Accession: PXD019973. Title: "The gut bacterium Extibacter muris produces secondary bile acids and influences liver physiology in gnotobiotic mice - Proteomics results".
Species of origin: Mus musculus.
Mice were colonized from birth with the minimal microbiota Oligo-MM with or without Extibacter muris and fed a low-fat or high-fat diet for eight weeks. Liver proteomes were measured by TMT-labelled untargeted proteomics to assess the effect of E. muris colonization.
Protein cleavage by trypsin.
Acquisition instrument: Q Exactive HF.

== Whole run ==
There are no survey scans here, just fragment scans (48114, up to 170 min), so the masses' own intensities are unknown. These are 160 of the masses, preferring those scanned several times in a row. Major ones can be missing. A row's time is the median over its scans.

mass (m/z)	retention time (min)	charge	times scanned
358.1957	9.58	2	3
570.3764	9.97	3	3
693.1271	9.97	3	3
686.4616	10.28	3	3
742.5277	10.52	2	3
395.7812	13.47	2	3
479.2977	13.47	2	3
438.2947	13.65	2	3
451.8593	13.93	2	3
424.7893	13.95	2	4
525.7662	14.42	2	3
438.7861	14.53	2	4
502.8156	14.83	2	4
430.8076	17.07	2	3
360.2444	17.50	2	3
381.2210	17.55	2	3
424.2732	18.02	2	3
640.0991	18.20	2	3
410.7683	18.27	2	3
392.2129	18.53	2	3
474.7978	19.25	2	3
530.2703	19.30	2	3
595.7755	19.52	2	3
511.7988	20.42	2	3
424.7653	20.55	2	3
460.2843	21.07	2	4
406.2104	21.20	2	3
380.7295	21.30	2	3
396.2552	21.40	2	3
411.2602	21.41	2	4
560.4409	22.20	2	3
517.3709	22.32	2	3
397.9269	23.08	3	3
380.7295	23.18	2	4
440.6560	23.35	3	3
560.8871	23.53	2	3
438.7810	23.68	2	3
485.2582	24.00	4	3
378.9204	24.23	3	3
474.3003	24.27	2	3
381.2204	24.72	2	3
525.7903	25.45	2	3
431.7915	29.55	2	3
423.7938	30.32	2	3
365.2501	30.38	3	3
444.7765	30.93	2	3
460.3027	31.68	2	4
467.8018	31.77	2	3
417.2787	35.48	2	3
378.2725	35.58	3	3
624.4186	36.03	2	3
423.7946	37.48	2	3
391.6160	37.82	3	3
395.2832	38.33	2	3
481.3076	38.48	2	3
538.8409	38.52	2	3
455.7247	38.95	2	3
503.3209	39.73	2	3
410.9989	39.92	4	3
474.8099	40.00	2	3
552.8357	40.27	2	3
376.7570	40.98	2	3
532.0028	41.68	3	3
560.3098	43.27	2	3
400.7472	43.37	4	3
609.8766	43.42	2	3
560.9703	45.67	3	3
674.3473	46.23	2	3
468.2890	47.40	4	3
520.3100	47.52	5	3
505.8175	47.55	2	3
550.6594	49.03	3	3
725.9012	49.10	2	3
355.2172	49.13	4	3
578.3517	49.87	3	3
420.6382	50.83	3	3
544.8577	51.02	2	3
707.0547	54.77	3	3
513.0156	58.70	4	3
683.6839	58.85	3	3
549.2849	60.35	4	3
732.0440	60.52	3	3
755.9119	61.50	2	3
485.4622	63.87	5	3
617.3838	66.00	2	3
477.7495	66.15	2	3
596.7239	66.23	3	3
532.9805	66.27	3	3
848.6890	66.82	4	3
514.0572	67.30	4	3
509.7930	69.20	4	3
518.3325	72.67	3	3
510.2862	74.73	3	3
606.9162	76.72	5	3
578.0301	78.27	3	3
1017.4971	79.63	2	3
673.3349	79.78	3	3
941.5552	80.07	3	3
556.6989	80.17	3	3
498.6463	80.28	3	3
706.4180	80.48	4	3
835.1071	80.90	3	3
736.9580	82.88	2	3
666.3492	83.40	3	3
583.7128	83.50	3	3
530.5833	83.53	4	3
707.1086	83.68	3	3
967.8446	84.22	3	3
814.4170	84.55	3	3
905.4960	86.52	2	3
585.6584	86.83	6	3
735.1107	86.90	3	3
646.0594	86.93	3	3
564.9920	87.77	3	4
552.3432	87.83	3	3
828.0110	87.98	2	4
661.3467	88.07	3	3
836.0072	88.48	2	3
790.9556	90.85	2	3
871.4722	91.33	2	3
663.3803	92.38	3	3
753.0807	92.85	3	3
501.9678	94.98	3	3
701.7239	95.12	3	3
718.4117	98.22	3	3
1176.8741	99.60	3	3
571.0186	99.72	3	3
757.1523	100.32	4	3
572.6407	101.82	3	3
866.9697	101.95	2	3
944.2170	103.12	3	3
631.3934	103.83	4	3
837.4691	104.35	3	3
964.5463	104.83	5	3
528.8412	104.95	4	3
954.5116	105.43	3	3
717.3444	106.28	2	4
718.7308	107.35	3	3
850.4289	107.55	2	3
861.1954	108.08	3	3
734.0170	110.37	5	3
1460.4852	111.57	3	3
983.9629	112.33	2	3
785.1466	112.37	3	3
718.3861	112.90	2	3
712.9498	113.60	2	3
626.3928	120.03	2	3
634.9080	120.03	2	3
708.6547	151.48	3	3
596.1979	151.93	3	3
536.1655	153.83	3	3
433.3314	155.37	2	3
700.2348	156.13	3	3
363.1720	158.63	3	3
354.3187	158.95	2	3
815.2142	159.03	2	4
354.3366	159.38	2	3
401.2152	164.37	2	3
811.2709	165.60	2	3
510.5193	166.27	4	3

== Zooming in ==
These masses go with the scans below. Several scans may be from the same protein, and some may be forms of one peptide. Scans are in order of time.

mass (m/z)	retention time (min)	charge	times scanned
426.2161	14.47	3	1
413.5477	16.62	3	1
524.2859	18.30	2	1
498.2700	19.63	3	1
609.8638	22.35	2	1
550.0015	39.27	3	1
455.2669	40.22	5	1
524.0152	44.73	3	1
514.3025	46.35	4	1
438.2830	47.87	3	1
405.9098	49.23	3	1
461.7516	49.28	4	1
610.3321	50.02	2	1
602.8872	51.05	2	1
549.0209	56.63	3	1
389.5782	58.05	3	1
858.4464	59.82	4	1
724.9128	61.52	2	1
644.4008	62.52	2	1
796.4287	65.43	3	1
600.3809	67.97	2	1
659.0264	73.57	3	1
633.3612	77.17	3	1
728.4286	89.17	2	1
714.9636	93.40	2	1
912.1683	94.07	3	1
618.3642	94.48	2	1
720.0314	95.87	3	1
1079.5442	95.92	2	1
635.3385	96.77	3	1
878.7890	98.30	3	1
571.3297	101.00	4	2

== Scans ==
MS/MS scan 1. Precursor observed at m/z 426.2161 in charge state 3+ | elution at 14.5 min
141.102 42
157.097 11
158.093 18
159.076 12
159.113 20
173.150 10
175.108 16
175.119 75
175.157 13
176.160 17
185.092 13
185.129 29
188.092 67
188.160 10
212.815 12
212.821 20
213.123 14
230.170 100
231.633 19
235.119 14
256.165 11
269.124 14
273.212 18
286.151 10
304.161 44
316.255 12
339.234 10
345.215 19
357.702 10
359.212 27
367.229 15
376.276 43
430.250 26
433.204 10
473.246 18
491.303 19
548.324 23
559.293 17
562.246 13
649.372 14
Matches:
- (tmt)-EAEREEER | 0.99
From: RNA-binding protein 25 (Rbm25, B2RY56)
Ions assigned: 158.093 -> y1-17; 175.119 -> y1; 230.170 -> intact tag; 286.151 -> y2-18; 304.161 -> y2; 359.212 -> b1; 430.250 -> b2; 433.204 -> y3; 559.293 -> b3; 562.246 -> y4

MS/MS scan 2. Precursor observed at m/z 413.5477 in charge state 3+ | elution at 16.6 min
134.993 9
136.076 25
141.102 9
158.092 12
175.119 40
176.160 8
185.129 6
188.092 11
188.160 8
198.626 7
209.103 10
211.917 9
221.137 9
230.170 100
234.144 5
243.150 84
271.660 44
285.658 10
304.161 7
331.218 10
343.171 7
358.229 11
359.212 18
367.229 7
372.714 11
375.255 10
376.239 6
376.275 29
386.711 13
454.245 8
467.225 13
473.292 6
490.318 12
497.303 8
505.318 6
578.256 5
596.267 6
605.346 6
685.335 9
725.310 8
Matches:
- (tmt)-QREEYER | 0.99
From: Nucleoprotein TPR (Tpr, F6ZDS4)
Ions assigned: 136.076 -> imm. Y; 158.092 -> y1-17; 175.119 -> y1; 230.170 -> intact tag; 304.161 -> y2; 358.229 -> b1; 386.711 -> b4(2+); 467.225 -> y3; 497.303 -> b2-17; 578.256 -> y4-18; 596.267 -> y4; 725.310 -> y5

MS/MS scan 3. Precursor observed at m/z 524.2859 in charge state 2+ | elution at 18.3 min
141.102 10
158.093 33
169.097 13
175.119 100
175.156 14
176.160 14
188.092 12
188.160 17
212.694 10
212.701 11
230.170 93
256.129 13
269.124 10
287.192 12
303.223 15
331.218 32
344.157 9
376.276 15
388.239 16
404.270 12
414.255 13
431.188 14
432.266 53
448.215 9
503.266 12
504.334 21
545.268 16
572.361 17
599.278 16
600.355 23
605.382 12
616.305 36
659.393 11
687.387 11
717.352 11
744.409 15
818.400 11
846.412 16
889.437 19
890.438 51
Matches:
- (tmt)-TTPASGER | 0.99
From: Nucleoprotein TPR (Tpr, F6ZDS4)
Ions assigned: 141.102 -> internal-PA-28; 158.093 -> y1-17; 169.097 -> internal-PA; 175.119 -> y1; 230.170 -> intact tag; 256.129 -> internal-PAS; 303.223 -> a1; 331.218 -> b1; 344.157 -> y3-17; 404.270 -> a2; 414.255 -> b2-18; 431.188 -> y4-17; 432.266 -> b2; 448.215 -> y4; 572.361 -> a4; 599.278 -> y6-17; 600.355 -> b4; 616.305 -> y6; 659.393 -> a5; 687.387 -> b5; 717.352 -> y7; 744.409 -> b6

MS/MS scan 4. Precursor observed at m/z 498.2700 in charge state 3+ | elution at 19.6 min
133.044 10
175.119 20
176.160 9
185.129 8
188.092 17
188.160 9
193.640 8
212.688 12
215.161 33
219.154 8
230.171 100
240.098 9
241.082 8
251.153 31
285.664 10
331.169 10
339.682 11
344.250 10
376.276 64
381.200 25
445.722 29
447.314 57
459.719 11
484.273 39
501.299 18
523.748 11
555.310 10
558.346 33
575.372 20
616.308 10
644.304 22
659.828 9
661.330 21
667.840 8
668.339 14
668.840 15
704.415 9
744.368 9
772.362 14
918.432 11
Matches:
- (tmt)-RDC(cam)QEQAK(tmt) | 0.99
From: Nucleoprotein TPR (Tpr, F6ZDS4)
Ions assigned: 133.044 -> imm. C(cam); 193.640 -> b1(2+); 230.171 -> intact tag; 251.153 -> b2(2+); 331.169 -> b3(2+); 376.276 -> y1; 447.314 -> y2; 459.719 -> b5(2+); 484.273 -> b2-17; 501.299 -> b2; 523.748 -> b6(2+); 558.346 -> y3-17; 575.372 -> y3; 644.304 -> b3-17; 661.330 -> b3; 704.415 -> y4; 772.362 -> b4-17; 918.432 -> b5

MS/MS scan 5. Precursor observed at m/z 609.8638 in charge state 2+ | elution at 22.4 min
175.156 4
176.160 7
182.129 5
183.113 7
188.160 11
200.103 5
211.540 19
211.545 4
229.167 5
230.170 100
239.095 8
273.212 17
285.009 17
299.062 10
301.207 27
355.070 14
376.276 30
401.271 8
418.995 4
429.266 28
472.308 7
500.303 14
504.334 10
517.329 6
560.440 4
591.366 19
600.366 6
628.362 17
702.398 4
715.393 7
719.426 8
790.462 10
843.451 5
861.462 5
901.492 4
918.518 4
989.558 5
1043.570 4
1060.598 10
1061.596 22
Matches:
- (tmt)-AQAQSQK(tmt) | 0.99
From: Large ribosomal subunit protein eL34 (Rpl34, Q9D1R9) (or a close relative)
Ions assigned: 200.103 -> internal-QA; 230.170 -> intact tag; 273.212 -> a1; 301.207 -> b1; 376.276 -> y1; 401.271 -> a2; 429.266 -> b2; 472.308 -> a3; 500.303 -> b3; 504.334 -> y2; 591.366 -> y3; 600.366 -> a4; 628.362 -> b4; 702.398 -> y4-17; 715.393 -> b5; 719.426 -> y4; 790.462 -> y5; 843.451 -> b6; 901.492 -> y6-17; 918.518 -> y6

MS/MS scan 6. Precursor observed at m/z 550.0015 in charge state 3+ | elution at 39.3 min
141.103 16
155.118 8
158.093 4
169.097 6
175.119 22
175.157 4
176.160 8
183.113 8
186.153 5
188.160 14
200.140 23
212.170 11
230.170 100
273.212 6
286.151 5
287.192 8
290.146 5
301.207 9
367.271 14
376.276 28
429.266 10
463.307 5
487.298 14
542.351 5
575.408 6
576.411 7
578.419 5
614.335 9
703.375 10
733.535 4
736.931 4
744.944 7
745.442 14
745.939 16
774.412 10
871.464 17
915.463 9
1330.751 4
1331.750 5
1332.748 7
Matches:
- (tmt)-GPTEVSDK(tmt)K(tmt) | 0.99
From: UPF0729 protein C18orf32 homolog (Q91WE4)
Ions assigned: 230.170 -> intact tag; 287.192 -> b1; 367.271 -> y2(2+); 376.276 -> y1; 614.335 -> b4; 733.535 -> y2; 915.463 -> b7

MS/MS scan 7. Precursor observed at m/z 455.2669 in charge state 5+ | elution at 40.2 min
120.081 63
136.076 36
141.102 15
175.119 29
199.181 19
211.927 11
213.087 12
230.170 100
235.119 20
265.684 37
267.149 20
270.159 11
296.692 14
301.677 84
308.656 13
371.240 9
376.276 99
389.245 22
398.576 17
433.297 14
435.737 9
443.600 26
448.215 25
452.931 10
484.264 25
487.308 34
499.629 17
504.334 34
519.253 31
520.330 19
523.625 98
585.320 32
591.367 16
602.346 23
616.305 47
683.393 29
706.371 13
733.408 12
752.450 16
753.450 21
Matches:
- (tmt)-TRDPHK(tmt)YPDISQK(tmt) | 0.99
From: Aldehyde oxidase 3 (Aox3, G3X982)
Ions assigned: 136.076 -> imm. Y; 213.087 -> internal-DP; 230.170 -> intact tag; 235.119 -> internal-PH; 301.677 -> b3(2+); 376.276 -> y1; 398.576 -> b6(3+); 452.931 -> b7(3+); 487.308 -> y2-17; 504.334 -> y2; 523.625 -> b9(3+); 585.320 -> b3-17; 591.367 -> y3; 602.346 -> b3; 733.408 -> internal-K(tmt)YPD

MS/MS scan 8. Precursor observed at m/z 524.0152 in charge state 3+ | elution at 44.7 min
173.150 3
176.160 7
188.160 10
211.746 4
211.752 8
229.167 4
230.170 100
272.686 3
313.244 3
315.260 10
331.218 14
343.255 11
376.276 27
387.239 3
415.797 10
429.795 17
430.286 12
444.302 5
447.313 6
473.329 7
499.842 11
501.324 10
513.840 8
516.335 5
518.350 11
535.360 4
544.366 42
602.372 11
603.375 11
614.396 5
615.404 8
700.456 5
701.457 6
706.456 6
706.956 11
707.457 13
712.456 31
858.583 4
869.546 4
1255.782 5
Matches:
- (tmt)-LSAK(tmt)PAPAK(tmt) | 0.99
From: Non-histone chromosomal protein HMG-14 (Hmgn1, P18608)
Ions assigned: 230.170 -> intact tag; 272.686 -> y3(2+); 315.260 -> a1; 343.255 -> b1; 376.276 -> y1; 429.795 -> b4(2+); 430.286 -> b2; 447.313 -> y2; 473.329 -> a3; 501.324 -> b3; 513.840 -> b6(2+); 516.335 -> internal-SAK(tmt); 535.360 -> y6(2+); 544.366 -> y3; 614.396 -> y8(2+); 615.404 -> y4; 712.456 -> y5; 858.583 -> b4

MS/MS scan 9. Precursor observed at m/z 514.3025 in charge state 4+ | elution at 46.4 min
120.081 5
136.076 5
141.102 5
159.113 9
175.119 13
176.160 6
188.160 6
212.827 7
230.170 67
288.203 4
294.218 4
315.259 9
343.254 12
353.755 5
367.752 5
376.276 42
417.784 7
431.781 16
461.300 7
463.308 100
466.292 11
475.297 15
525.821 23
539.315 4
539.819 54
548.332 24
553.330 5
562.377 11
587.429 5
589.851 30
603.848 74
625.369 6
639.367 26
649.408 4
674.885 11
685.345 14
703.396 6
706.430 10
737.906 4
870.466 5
Matches:
- (tmt)-K(tmt)FQSEQAAGSVSK(tmt) | 0.99
From: Mitochondrial fission 1 protein (Fis1, Q9CQ92)
Ions assigned: 120.081 -> imm. F; 230.170 -> intact tag; 294.218 -> b1(2+); 367.752 -> b2(2+); 376.276 -> y1; 431.781 -> b3(2+); 463.308 -> y2; 466.292 -> b4-18(2+); 475.297 -> b4(2+); 539.819 -> b5(2+); 562.377 -> y3; 587.429 -> b1; 603.848 -> b6(2+); 639.367 -> b7(2+); 649.408 -> y4; 674.885 -> b8(2+); 703.396 -> b9(2+); 706.430 -> y5; 737.906 -> b10-18(2+)

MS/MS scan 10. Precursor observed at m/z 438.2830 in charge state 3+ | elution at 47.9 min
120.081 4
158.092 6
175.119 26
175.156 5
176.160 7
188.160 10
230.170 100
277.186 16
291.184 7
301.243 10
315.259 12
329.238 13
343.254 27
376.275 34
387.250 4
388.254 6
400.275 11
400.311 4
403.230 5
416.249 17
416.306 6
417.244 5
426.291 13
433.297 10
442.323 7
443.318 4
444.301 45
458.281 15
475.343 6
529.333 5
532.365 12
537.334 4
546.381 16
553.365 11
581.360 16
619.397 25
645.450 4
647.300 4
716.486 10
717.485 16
Matches:
- (tmt)-ITHLSGVK(tmt) | 0.99
From: Nucleoprotein TPR (Tpr, F6ZDS4)
Ions assigned: 230.170 -> intact tag; 291.184 -> b3(2+); 315.259 -> a1; 343.254 -> b1; 376.275 -> y1; 416.306 -> a2; 426.291 -> b2-18; 444.301 -> b2; 475.343 -> y2; 532.365 -> y3; 553.365 -> a3; 581.360 -> b3; 619.397 -> y4

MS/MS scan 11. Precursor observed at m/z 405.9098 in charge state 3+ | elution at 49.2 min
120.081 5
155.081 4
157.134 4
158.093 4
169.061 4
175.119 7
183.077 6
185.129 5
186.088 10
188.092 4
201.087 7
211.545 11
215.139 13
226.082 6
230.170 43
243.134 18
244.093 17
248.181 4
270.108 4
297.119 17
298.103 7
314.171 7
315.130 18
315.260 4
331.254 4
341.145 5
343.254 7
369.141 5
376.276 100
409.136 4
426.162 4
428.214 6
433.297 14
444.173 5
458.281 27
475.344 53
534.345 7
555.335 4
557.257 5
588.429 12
Matches:
- IEANEALVK(tmt) | 0.99
From: ATP synthase F(1) complex subunit delta, mitochondrial (Atp5f1d, Q9D3D9)
Ions assigned: 157.134 -> internal-AL-28; 158.093 -> internal-AN-28; 183.077 -> internal-EA-18; 185.129 -> internal-AL; 186.088 -> internal-AN; 201.087 -> internal-EA; 215.139 -> a2; 226.082 -> internal-NE-18; 230.170 -> intact tag; 243.134 -> b2; 244.093 -> internal-NE; 297.119 -> internal-EAN-18; 314.171 -> b3; 315.130 -> internal-EAN; 376.276 -> y1; 428.214 -> b4; 444.173 -> internal-EANE; 475.344 -> y2; 557.257 -> b5; 588.429 -> y3

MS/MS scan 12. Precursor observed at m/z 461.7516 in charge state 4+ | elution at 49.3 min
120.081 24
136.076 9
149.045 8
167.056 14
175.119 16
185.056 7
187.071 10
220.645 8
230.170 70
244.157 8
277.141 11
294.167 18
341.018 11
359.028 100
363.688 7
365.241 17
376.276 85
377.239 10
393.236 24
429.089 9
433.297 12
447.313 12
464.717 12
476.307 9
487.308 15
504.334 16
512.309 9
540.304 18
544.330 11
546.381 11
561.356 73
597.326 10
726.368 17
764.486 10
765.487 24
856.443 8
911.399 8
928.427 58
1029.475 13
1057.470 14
Matches:
- RHVFGESDELIGQK(tmt) | 0.99
From: Triosephosphate isomerase (Tpi1, P17751)
Ions assigned: 120.081 -> imm. F; 187.071 -> internal-GE; 230.170 -> intact tag; 244.157 -> y2-17(2+); 277.141 -> b2-17; 294.167 -> b2; 363.688 -> b6(2+); 365.241 -> a3; 376.276 -> y1; 393.236 -> b3; 464.717 -> b8(2+); 487.308 -> y2-17; 504.334 -> y2; 512.309 -> a4; 540.304 -> b4; 544.330 -> y3-17; 561.356 -> y3; 597.326 -> b5; 726.368 -> b6; 911.399 -> b8-17; 928.427 -> b8; 1029.475 -> a9; 1057.470 -> b9

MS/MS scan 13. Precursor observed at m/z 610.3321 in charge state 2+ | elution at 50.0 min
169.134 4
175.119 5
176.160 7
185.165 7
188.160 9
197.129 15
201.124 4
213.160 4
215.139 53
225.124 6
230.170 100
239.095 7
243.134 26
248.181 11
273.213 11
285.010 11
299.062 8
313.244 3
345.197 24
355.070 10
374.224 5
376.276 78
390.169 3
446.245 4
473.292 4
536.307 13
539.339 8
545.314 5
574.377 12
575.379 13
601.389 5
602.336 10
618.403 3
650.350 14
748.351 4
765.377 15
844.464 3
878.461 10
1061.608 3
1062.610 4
Matches:
- ELVLDNC(cam)K(tmt) | 0.99
From: Acidic leucine-rich nuclear phosphoprotein 32 family member A (Anp32a, O35381) (or a close relative)
Ions assigned: 185.165 -> internal-LV-28; 213.160 -> internal-LV; 215.139 -> a2; 225.124 -> b2-18; 230.170 -> intact tag; 243.134 -> b2; 376.276 -> y1; 536.307 -> y2; 650.350 -> y3; 748.351 -> y4-17; 765.377 -> y4; 878.461 -> y5

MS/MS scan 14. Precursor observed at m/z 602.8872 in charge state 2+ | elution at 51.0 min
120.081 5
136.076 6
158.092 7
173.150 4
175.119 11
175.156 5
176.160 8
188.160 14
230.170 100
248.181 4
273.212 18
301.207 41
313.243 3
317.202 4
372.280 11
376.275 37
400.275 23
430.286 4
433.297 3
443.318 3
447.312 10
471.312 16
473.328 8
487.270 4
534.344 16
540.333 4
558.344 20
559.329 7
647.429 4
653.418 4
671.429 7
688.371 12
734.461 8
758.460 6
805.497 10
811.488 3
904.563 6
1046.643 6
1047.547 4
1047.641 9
Matches:
- (tmt)-AVASLSAK(tmt) | 0.99
From: Nucleoprotein TPR (Tpr, F6ZDS4)
Ions assigned: 230.170 -> intact tag; 273.212 -> a1; 301.207 -> b1; 372.280 -> a2; 376.275 -> y1; 400.275 -> b2; 430.286 -> y2-17; 443.318 -> a3; 447.312 -> y2; 471.312 -> b3; 534.344 -> y3; 540.333 -> b4-18; 558.344 -> b4; 647.429 -> y4; 653.418 -> b5-18; 671.429 -> b5; 734.461 -> y5; 758.460 -> b6; 805.497 -> y6; 811.488 -> b7-18; 904.563 -> y7

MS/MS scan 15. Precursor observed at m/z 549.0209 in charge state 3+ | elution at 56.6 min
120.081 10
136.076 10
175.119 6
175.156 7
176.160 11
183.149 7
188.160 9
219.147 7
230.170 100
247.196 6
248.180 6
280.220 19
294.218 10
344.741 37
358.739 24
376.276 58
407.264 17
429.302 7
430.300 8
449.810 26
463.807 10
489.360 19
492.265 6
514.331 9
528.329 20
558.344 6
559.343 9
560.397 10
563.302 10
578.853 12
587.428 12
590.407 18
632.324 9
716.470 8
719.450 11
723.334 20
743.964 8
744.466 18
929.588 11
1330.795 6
Matches:
- (tmt)-K(tmt)EPLETLK(tmt) | 0.99
From: Mitochondrial amidoxime reducing component 2 (Mtarc2, Q922Q1) (or a close relative)
Ions assigned: 230.170 -> intact tag; 294.218 -> b1(2+); 358.739 -> b2(2+); 376.276 -> y1; 407.264 -> b3(2+); 463.807 -> b4(2+); 489.360 -> y2; 528.329 -> b5(2+); 578.853 -> b6(2+); 587.428 -> b1; 590.407 -> y3; 716.470 -> b2; 719.450 -> y4; 929.588 -> y6

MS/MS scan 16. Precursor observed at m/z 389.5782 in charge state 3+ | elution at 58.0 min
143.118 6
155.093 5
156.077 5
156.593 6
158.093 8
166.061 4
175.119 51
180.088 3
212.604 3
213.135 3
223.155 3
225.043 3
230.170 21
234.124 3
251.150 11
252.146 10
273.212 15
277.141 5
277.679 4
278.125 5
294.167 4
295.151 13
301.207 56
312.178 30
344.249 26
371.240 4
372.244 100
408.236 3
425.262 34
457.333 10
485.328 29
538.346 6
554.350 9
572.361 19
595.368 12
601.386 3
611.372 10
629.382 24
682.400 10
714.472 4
Matches:
- (tmt)-AALSGLLHR | 0.99
From: Trifunctional enzyme subunit beta, mitochondrial (Hadhb, Q99JY0)
Ions assigned: 156.593 -> y2(2+); 158.093 -> y1-17; 175.119 -> y1; 213.135 -> y3(2+); 223.155 -> internal-LH-28; 230.170 -> intact tag; 251.150 -> internal-LH; 273.212 -> a1; 294.167 -> y2-18; 295.151 -> y2-17; 301.207 -> b1; 312.178 -> y2; 344.249 -> a2; 372.244 -> b2; 408.236 -> y3-17; 425.262 -> y3; 457.333 -> a3; 485.328 -> b3; 538.346 -> y4; 554.350 -> b4-18; 572.361 -> b4; 595.368 -> y5; 601.386 -> a5; 611.372 -> b5-18; 629.382 -> b5; 682.400 -> y6

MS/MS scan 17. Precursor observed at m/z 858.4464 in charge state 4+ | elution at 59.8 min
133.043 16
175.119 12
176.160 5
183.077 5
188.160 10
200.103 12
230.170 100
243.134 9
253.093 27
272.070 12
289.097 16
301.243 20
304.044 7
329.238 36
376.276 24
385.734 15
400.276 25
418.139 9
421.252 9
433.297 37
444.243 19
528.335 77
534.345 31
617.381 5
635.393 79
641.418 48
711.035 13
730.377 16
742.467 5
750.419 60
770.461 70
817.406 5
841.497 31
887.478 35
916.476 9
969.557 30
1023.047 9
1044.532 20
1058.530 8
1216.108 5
Matches:
- (tmt)-VAQLEAQC(cam)QEPC(cam)K(tmt)DSVQ(deam)IHDTTGK(tmt) | 0.55
- (tmt)-VAQLEAQC(cam)QEPC(cam)K(tmt)DSVQIHDTTGK(tmt) at M+1 | 0.40
From: Fibrinogen gamma chain (Fgg, Q8VCM7)
Ions assigned, taking the likeliest candidate: 133.043 -> imm. C(cam); 200.103 -> internal-AQ; 230.170 -> intact tag; 243.134 -> internal-LE; 253.093 -> internal-HD; 289.097 -> internal-QC(cam); 301.243 -> a1; 329.238 -> b1; 376.276 -> y1; 400.276 -> b2; 418.139 -> internal-C(cam)QE; 433.297 -> y2; 444.243 -> y6(2+); 528.335 -> b3; 534.345 -> y3; 617.381 -> y4-18; 635.393 -> y4; 641.418 -> b4; 730.377 -> internal-PC(cam)K(tmt)D; 742.467 -> a5; 750.419 -> y5; 770.461 -> b5; 817.406 -> internal-PC(cam)K(tmt)DS; 841.497 -> b6; 887.478 -> y6; 916.476 -> internal-PC(cam)K(tmt)DSV; 969.557 -> b7; 1023.047 -> y14(2+); 1058.530 -> b14(2+); 1216.108 -> b17(2+)

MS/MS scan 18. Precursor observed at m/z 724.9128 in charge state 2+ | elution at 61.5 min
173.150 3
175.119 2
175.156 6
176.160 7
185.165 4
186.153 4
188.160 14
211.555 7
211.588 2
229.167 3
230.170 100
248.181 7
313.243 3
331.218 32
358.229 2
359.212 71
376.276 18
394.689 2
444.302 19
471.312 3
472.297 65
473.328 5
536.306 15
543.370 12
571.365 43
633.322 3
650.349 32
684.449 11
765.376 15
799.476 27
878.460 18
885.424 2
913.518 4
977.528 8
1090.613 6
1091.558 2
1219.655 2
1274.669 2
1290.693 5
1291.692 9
Compared with scan 13, this peptide measures about 229.16 Da heavier. Shared peaks include scan 13's y1, y2, y3, y4 and y5. Shifted by that mass: scan 13's b2 to 472.297.
Matches:
- (tmt)-ELVLDNC(cam)K(tmt) | 0.99
From: Acidic leucine-rich nuclear phosphoprotein 32 family member A (Anp32a, O35381) (or a close relative)
Ions assigned: 230.170 -> intact tag; 331.218 -> a1; 359.212 -> b1; 376.276 -> y1; 444.302 -> a2; 472.297 -> b2; 536.306 -> y2; 543.370 -> a3; 571.365 -> b3; 633.322 -> y3-17; 650.349 -> y3; 684.449 -> b4; 765.376 -> y4; 799.476 -> b5; 878.460 -> y5; 913.518 -> b6; 977.528 -> y6; 1090.613 -> y7

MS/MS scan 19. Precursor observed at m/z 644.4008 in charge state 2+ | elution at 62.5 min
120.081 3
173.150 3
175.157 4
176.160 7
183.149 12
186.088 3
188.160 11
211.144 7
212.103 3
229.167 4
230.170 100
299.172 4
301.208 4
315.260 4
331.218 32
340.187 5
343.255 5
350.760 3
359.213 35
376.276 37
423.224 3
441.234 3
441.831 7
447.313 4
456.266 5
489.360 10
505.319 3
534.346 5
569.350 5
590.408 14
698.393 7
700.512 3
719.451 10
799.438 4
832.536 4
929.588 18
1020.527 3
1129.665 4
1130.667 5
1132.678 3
Relative to scan 15, the neutral mass is about 357.25 Da lighter. Shared peaks include that scan's y1, y2, y3, y4 and y6. Moved by the same mass: that scan's b2 to 359.213 (b1 here).
Matches:
- (tmt)-EPLETLK(tmt) | 0.99
From: Mitochondrial amidoxime reducing component 2 (Mtarc2, Q922Q1) (or a close relative)
Ions assigned: 183.149 -> internal-PL-28; 211.144 -> internal-PL; 230.170 -> intact tag; 331.218 -> a1; 340.187 -> internal-PLE; 359.213 -> b1; 376.276 -> y1; 441.234 -> internal-PLET; 456.266 -> b2; 489.360 -> y2; 569.350 -> b3; 590.408 -> y3; 698.393 -> b4; 719.451 -> y4; 799.438 -> b5; 832.536 -> y5; 929.588 -> y6

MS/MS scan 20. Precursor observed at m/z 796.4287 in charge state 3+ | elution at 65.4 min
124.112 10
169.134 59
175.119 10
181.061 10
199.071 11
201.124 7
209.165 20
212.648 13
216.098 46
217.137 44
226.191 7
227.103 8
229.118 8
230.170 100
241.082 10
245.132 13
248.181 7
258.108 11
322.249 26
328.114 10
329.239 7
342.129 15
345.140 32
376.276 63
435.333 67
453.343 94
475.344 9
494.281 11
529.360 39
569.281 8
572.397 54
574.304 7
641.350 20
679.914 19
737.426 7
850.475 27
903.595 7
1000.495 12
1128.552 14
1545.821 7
Matches: none found

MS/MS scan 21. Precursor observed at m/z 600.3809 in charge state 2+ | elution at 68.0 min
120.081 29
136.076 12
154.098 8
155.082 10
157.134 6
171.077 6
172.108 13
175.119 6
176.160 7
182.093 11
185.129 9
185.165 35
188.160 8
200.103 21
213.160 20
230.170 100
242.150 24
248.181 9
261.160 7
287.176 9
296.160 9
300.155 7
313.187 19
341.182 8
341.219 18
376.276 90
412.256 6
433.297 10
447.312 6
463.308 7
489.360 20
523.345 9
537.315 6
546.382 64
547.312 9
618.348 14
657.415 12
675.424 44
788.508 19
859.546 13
Matches:
- VLQALEGLK(tmt) | 0.99
From: Small ribosomal subunit protein eS19 (Rps19, Q9CZX8)
Ions assigned: 157.134 -> internal-AL-28; 172.108 -> internal-QA-28; 185.129 -> internal-AL; 185.165 -> a2; 200.103 -> internal-QA; 213.160 -> b2; 230.170 -> intact tag; 242.150 -> internal-LQ; 300.155 -> internal-LEG; 313.187 -> internal-LQA; 341.219 -> b3; 376.276 -> y1; 412.256 -> b4; 489.360 -> y2; 546.382 -> y3; 657.415 -> y4-18; 675.424 -> y4; 788.508 -> y5; 859.546 -> y6

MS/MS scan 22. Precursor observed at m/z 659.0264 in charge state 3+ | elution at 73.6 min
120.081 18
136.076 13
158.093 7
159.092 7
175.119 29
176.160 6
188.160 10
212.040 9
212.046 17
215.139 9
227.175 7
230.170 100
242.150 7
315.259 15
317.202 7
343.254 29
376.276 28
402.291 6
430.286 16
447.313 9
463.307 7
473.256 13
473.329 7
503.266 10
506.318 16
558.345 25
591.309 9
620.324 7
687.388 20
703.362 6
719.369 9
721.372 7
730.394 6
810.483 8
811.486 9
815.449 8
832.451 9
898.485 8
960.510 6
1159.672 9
Matches:
- (tmt)-SLQEQTVQLQSELSR | 0.99
From: Nucleoprotein TPR (Tpr, F6ZDS4)
Ions assigned: 158.093 -> y1-17; 175.119 -> y1; 230.170 -> intact tag; 317.202 -> b1; 402.291 -> a2; 430.286 -> b2; 558.345 -> b3; 591.309 -> y5; 687.388 -> b4; 719.369 -> y6; 815.449 -> b5; 832.451 -> y7; 898.485 -> b6-18; 960.510 -> y8

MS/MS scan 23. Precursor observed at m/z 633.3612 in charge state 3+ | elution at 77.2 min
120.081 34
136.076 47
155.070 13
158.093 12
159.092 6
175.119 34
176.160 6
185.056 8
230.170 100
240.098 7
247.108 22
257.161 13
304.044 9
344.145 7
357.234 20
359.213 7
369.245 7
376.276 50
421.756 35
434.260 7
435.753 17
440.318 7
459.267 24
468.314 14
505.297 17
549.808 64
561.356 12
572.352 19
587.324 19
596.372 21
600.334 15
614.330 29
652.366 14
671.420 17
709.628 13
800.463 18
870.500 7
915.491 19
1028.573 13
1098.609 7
Matches:
- (tmt)-RVQQEIDEVIGQVR | 0.99
From: Cytochrome P450 2D9 (Cyp2d9, P11714)
Ions assigned: 158.093 -> y1-17; 175.119 -> y1; 230.170 -> intact tag; 257.161 -> y2-17; 344.145 -> internal-DEV; 435.753 -> b5(2+); 459.267 -> y4; 468.314 -> b2-17; 549.808 -> b7(2+); 572.352 -> y5; 596.372 -> b3-17; 614.330 -> b8(2+); 671.420 -> y6; 800.463 -> y7; 870.500 -> b5; 915.491 -> y8; 1028.573 -> y9; 1098.609 -> b7

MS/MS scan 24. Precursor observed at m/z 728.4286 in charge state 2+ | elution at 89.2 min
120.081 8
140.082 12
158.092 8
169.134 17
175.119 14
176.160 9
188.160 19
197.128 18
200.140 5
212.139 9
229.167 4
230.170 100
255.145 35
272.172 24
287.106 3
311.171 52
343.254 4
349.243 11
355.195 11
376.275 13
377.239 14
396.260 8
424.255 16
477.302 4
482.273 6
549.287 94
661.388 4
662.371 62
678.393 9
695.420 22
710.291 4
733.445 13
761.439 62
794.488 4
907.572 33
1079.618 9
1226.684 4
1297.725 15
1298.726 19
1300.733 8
Matches:
- (tmt)-FGDIVPVNLPR | 0.99
From: Cytochrome P450 2D9 (Cyp2d9, P11714)
Ions assigned: 120.081 -> imm. F; 158.092 -> y1-17; 169.134 -> internal-VP-28; 175.119 -> y1; 197.128 -> internal-VP; 230.170 -> intact tag; 255.145 -> y2-17; 272.172 -> y2; 311.171 -> internal-PVN; 349.243 -> a1; 377.239 -> b1; 424.255 -> internal-PVNL; 482.273 -> y4-17; 549.287 -> b3; 662.371 -> b4; 678.393 -> y6-17; 695.420 -> y6; 733.445 -> a5; 761.439 -> b5; 794.488 -> y7; 907.572 -> y8; 1079.618 -> y10

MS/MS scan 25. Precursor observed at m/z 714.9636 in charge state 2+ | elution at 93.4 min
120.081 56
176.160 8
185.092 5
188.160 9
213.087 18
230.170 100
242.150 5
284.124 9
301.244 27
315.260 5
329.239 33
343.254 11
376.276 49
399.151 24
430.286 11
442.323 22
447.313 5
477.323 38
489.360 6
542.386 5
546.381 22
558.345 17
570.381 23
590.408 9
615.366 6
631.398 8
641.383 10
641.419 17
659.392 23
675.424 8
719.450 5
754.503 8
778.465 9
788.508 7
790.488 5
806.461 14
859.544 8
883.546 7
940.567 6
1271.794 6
Against scan 21, the neutral mass is about 229.17 Da heavier. Recurring here: that scan's y1, y2, y3, y4, y5 and y6. Moved by the same mass: that scan's b2 to 442.323, b3 to 570.381, b4 to 641.419.
Matches:
- (tmt)-VLQALEGLK(tmt) | 0.99
From: Small ribosomal subunit protein eS19 (Rps19, Q9CZX8)
Ions assigned: 230.170 -> intact tag; 301.244 -> a1; 329.239 -> b1; 376.276 -> y1; 442.323 -> b2; 489.360 -> y2; 542.386 -> a3; 546.381 -> y3; 570.381 -> b3; 641.419 -> b4; 675.424 -> y4; 754.503 -> b5; 788.508 -> y5; 859.544 -> y6; 883.546 -> b6; 940.567 -> b7

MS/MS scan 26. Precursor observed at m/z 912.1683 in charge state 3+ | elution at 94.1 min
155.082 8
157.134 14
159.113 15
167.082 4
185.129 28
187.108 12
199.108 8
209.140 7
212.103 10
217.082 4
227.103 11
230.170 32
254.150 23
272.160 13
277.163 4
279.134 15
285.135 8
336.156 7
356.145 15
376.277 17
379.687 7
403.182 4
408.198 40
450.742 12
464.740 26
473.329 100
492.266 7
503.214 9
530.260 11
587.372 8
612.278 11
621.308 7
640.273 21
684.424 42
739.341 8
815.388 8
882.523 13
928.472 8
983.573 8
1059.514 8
Matches:
- IASVTDIPEEFHVSLLTPTPNPK(tmt) | 0.90
From: Aldehyde oxidase 3 (Aox3, G3X982)
Ions assigned: 157.134 -> a2; 159.113 -> internal-SV-28; 185.129 -> b2; 187.108 -> internal-SV; 199.108 -> internal-TP; 212.103 -> internal-PN; 217.082 -> internal-TD; 227.103 -> internal-PE; 230.170 -> intact tag; 254.150 -> b3-18; 272.160 -> b3; 285.135 -> internal-FH; 356.145 -> internal-PEE; 376.277 -> y1; 403.182 -> internal-SVTD; 473.329 -> y2; 503.214 -> internal-PEEF; 587.372 -> y3; 640.273 -> internal-PEEFH; 684.424 -> y4; 739.341 -> internal-PEEFHV; 882.523 -> y6; 983.573 -> y7

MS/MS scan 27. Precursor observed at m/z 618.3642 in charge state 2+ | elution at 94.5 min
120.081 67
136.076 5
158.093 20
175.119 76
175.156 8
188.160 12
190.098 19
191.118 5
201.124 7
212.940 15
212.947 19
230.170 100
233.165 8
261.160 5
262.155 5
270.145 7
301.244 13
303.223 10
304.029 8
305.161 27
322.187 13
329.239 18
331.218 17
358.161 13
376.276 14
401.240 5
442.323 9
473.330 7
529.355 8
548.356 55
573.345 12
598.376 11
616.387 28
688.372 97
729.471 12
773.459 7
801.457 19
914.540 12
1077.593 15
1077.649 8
Matches:
- (tmt)-TLEDILFR | 0.99
From: Fibrinogen gamma chain (Fgg, Q8VCM7)
Ions assigned: 120.081 -> imm. F; 158.093 -> y1-17; 175.119 -> y1; 230.170 -> intact tag; 233.165 -> internal-LF-28; 261.160 -> internal-LF; 303.223 -> a1; 305.161 -> y2-17; 322.187 -> y2; 331.218 -> b1; 358.161 -> internal-LED; 548.356 -> y4; 573.345 -> b3; 688.372 -> b4; 773.459 -> a5; 801.457 -> b5; 914.540 -> b6

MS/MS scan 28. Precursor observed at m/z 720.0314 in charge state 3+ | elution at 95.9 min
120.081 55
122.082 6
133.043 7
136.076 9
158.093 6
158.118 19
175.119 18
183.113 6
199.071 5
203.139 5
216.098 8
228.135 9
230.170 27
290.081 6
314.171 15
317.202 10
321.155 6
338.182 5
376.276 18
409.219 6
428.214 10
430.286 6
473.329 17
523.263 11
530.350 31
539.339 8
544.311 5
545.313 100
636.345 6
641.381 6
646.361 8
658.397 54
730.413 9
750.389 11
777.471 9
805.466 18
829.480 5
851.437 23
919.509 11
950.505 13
Matches:
- (tmt)-SLDLFNC(cam)EVTNLNAYR | 0.99
From: Acidic leucine-rich nuclear phosphoprotein 32 family member A (Anp32a, O35381)
Ions assigned: 120.081 -> imm. F; 133.043 -> imm. C(cam); 136.076 -> imm. Y; 158.093 -> y1-17; 175.119 -> y1; 216.098 -> internal-TN; 228.135 -> internal-NL; 230.170 -> intact tag; 290.081 -> internal-C(cam)E; 317.202 -> b1; 321.155 -> y2-17; 338.182 -> y2; 409.219 -> y3; 430.286 -> b2; 523.263 -> y4; 545.313 -> b3; 636.345 -> y5; 658.397 -> b4; 750.389 -> y6; 777.471 -> a5; 805.466 -> b5; 851.437 -> y7; 919.509 -> b6; 950.505 -> y8

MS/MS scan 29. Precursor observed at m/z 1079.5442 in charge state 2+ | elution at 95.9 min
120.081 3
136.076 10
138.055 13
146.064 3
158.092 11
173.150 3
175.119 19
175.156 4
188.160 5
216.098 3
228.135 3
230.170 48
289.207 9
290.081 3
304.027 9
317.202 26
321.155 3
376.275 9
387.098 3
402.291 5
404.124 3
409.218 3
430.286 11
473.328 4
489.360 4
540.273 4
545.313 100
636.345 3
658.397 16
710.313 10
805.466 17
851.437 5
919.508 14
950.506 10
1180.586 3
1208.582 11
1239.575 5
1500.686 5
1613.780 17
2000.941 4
The same neutral mass as scan 28, in a different charge state and at about the same time. Shared peaks include scan 28's b4, b5, b6, y1, y3, y5, y7 and y8.
Matches:
- (tmt)-SLDLFNC(cam)EVTNLNAYR | 0.99
From: Acidic leucine-rich nuclear phosphoprotein 32 family member A (Anp32a, O35381)
Ions assigned: 120.081 -> imm. F; 136.076 -> imm. Y; 158.092 -> y1-17; 175.119 -> y1; 216.098 -> internal-TN; 228.135 -> internal-NL; 230.170 -> intact tag; 289.207 -> a1; 290.081 -> internal-C(cam)E; 317.202 -> b1; 321.155 -> y2-17; 402.291 -> a2; 404.124 -> internal-NC(cam)E; 409.218 -> y3; 430.286 -> b2; 540.273 -> y9(2+); 545.313 -> b3; 636.345 -> y5; 658.397 -> b4; 805.466 -> b5; 851.437 -> y7; 919.508 -> b6; 950.506 -> y8; 1180.586 -> a8; 1208.582 -> b8; 1239.575 -> y10; 1500.686 -> y12; 1613.780 -> y13

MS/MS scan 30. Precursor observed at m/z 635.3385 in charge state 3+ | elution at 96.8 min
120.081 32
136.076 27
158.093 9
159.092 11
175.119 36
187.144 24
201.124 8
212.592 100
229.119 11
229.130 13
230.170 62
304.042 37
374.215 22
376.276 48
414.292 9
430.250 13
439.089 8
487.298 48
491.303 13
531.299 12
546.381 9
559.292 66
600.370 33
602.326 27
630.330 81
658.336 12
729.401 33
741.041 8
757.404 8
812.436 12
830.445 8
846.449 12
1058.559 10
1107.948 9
Matches:
- (tmt)-AEEAVTLDMLDLGAAR | 0.99
From: ATP synthase F(1) complex subunit delta, mitochondrial (Atp5f1d, Q9D3D9)
Ions assigned: 158.093 -> y1-17; 175.119 -> y1; 201.124 -> internal-VT; 229.119 -> internal-LD; 229.130 -> y2-17; 230.170 -> intact tag; 374.215 -> y4; 430.250 -> b2; 487.298 -> y5; 531.299 -> a3; 559.292 -> b3; 602.326 -> y6; 630.330 -> b4; 729.401 -> b5; 812.436 -> b6-18; 830.445 -> b6; 846.449 -> y8; 1058.559 -> b8

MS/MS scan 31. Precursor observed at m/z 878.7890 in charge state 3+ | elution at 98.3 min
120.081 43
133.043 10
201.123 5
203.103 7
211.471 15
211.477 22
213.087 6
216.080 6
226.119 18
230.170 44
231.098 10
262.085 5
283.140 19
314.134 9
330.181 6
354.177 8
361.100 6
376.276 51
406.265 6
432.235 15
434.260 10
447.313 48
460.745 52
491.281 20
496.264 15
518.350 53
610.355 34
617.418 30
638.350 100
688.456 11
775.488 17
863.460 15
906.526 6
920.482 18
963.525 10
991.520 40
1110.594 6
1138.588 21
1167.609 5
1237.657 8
Matches:
- (tmt)-GFGFPQGAFVTETC(cam)MSAVAAK(tmt) | 0.99
From: Aldehyde oxidase 3 (Aox3, G3X982)
Ions assigned: 120.081 -> imm. F; 133.043 -> imm. C(cam); 201.123 -> internal-VT; 203.103 -> internal-TE-28; 213.087 -> internal-TE-18; 226.119 -> internal-PQ; 230.170 -> intact tag; 231.098 -> internal-TE; 262.085 -> internal-TC(cam); 283.140 -> internal-PQG; 354.177 -> internal-PQGA; 376.276 -> y1; 406.265 -> a2; 434.260 -> b2; 447.313 -> y2; 491.281 -> b3; 518.350 -> y3; 610.355 -> a4; 617.418 -> y4; 638.350 -> b4; 688.456 -> y5; 775.488 -> y6; 863.460 -> b6; 906.526 -> y7; 920.482 -> b7; 963.525 -> a8; 991.520 -> b8; 1110.594 -> a9; 1138.588 -> b9; 1167.609 -> y9; 1237.657 -> b10

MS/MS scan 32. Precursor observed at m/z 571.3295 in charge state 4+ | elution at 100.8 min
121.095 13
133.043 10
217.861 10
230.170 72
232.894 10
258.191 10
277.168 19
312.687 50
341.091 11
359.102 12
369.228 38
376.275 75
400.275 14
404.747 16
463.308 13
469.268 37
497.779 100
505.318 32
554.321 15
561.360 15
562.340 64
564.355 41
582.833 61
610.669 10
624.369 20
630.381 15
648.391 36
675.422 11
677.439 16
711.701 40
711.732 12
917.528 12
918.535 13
Matches:
- (tmt)-VSHALAEGLGVIAC(cam)IGEK(tmt) | 0.99
From: Triosephosphate isomerase (Tpi1, P17751)
Ions assigned: 133.043 -> imm. C(cam); 230.170 -> intact tag; 277.168 -> b3(2+); 312.687 -> b4(2+); 369.228 -> b5(2+); 376.275 -> y1; 404.747 -> b6(2+); 469.268 -> b7(2+); 497.779 -> b8(2+); 505.318 -> y2; 554.321 -> b9(2+); 562.340 -> y3; 582.833 -> b10(2+); 624.369 -> b4; 675.422 -> y4
Probably co-isolated: (tmt)-FLASVSTVLTSK(tmt), charge 3, m/z 571.02; its peaks: 463.308 -> y2; 561.360 -> b3; 564.355 -> y3; 648.391 -> b4; 677.439 -> y4

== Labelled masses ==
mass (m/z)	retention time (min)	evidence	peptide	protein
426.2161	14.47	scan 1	(tmt)-EAEREEER	Rbm25
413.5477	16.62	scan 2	(tmt)-QREEYER	Tpr
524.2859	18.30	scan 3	(tmt)-TTPASGER	Tpr
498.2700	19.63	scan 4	(tmt)-RDC(cam)QEQAK(tmt)	Tpr
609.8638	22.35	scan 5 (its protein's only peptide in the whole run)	(tmt)-AQAQSQK(tmt)	Rpl34 (or a close relative) (rests on one peptide)
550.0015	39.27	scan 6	(tmt)-GPTEVSDK(tmt)K(tmt)	UPF0729 protein C18orf32 homolog (Q91WE4)
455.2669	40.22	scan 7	(tmt)-TRDPHK(tmt)YPDISQK(tmt)	Aox3
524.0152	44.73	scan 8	(tmt)-LSAK(tmt)PAPAK(tmt)	Hmgn1
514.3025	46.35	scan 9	(tmt)-K(tmt)FQSEQAAGSVSK(tmt)	Fis1
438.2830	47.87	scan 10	(tmt)-ITHLSGVK(tmt)	Tpr
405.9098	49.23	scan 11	IEANEALVK(tmt)	Atp5f1d
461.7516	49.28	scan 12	RHVFGESDELIGQK(tmt)	Tpi1
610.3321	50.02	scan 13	ELVLDNC(cam)K(tmt)	Anp32a (or a close relative)
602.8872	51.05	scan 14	(tmt)-AVASLSAK(tmt)	Tpr
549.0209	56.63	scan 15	(tmt)-K(tmt)EPLETLK(tmt)	Mtarc2 (or a close relative)
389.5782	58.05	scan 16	(tmt)-AALSGLLHR	Hadhb
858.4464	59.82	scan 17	(tmt)-VAQLEAQC(cam)QEPC(cam)K(tmt)DSVQ(deam)IHDTTGK(tmt) (uncertain)	Fgg
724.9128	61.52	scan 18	(tmt)-ELVLDNC(cam)K(tmt)	Anp32a (or a close relative)
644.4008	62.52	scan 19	(tmt)-EPLETLK(tmt)	Mtarc2 (or a close relative)
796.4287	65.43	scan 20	unknown	-
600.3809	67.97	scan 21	VLQALEGLK(tmt)	Rps19
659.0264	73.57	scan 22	(tmt)-SLQEQTVQLQSELSR	Tpr
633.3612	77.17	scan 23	(tmt)-RVQQEIDEVIGQVR	Cyp2d9
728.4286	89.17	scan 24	(tmt)-FGDIVPVNLPR	Cyp2d9
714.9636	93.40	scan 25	(tmt)-VLQALEGLK(tmt)	Rps19
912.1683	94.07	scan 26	IASVTDIPEEFHVSLLTPTPNPK(tmt)	Aox3
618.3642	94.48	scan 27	(tmt)-TLEDILFR	Fgg
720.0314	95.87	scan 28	(tmt)-SLDLFNC(cam)EVTNLNAYR	Anp32a
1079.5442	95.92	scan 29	(tmt)-SLDLFNC(cam)EVTNLNAYR	Anp32a
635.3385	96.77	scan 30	(tmt)-AEEAVTLDMLDLGAAR	Atp5f1d
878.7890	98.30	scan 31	(tmt)-GFGFPQGAFVTETC(cam)MSAVAAK(tmt)	Aox3
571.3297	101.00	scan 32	(tmt)-VSHALAEGLGVIAC(cam)IGEK(tmt)	Tpi1

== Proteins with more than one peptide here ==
- Scans 2, 3, 4, 10, 14 and 22: 6 peptides of Nucleoprotein TPR (Tpr, F6ZDS4). These scans cover residues 514-520, 524-531, 1140-1147, 1587-1601, 1634-1641 and 1719-1726 of its 2431 residues.
- Scans 7, 26 and 31: 3 peptides of Aldehyde oxidase 3 (Aox3, G3X982). These scans cover residues 536-548, 918-938 and 1234-1256 of its 1335 residues.
- Scans 11 and 30: 2 peptides of ATP synthase F(1) complex subunit delta, mitochondrial (Atp5f1d, Q9D3D9). These scans cover residues 116-131 and 157-165 of its 168 residues.
- Scans 12 and 32: 2 peptides of Triosephosphate isomerase (Tpi1, P17751). These scans cover residues 100-131 of its 249 residues.
- Scans 13, 18, 28 and 29: 2 peptides of Acidic leucine-rich nuclear phosphoprotein 32 family member A (Anp32a, O35381). These scans cover residues 21-28 and 117-132 of its 247 residues. 1 of the peptides could also come from a close relative.
- Scans 15 and 19: 2 peptides of Mitochondrial amidoxime reducing component 2 (Mtarc2, Q922Q1). These scans cover residues 289-296 of its 338 residues. Each could also come from a close relative.
- Scans 17 and 27: 2 peptides of Fibrinogen gamma chain (Fgg, Q8VCM7). These scans cover residues 67-74 and 153-176 of its 436 residues.
- Scans 23 and 24: 2 peptides of Cytochrome P450 2D9 (Cyp2d9, P11714). These scans cover residues 333-346 and 369-379 of its 504 residues.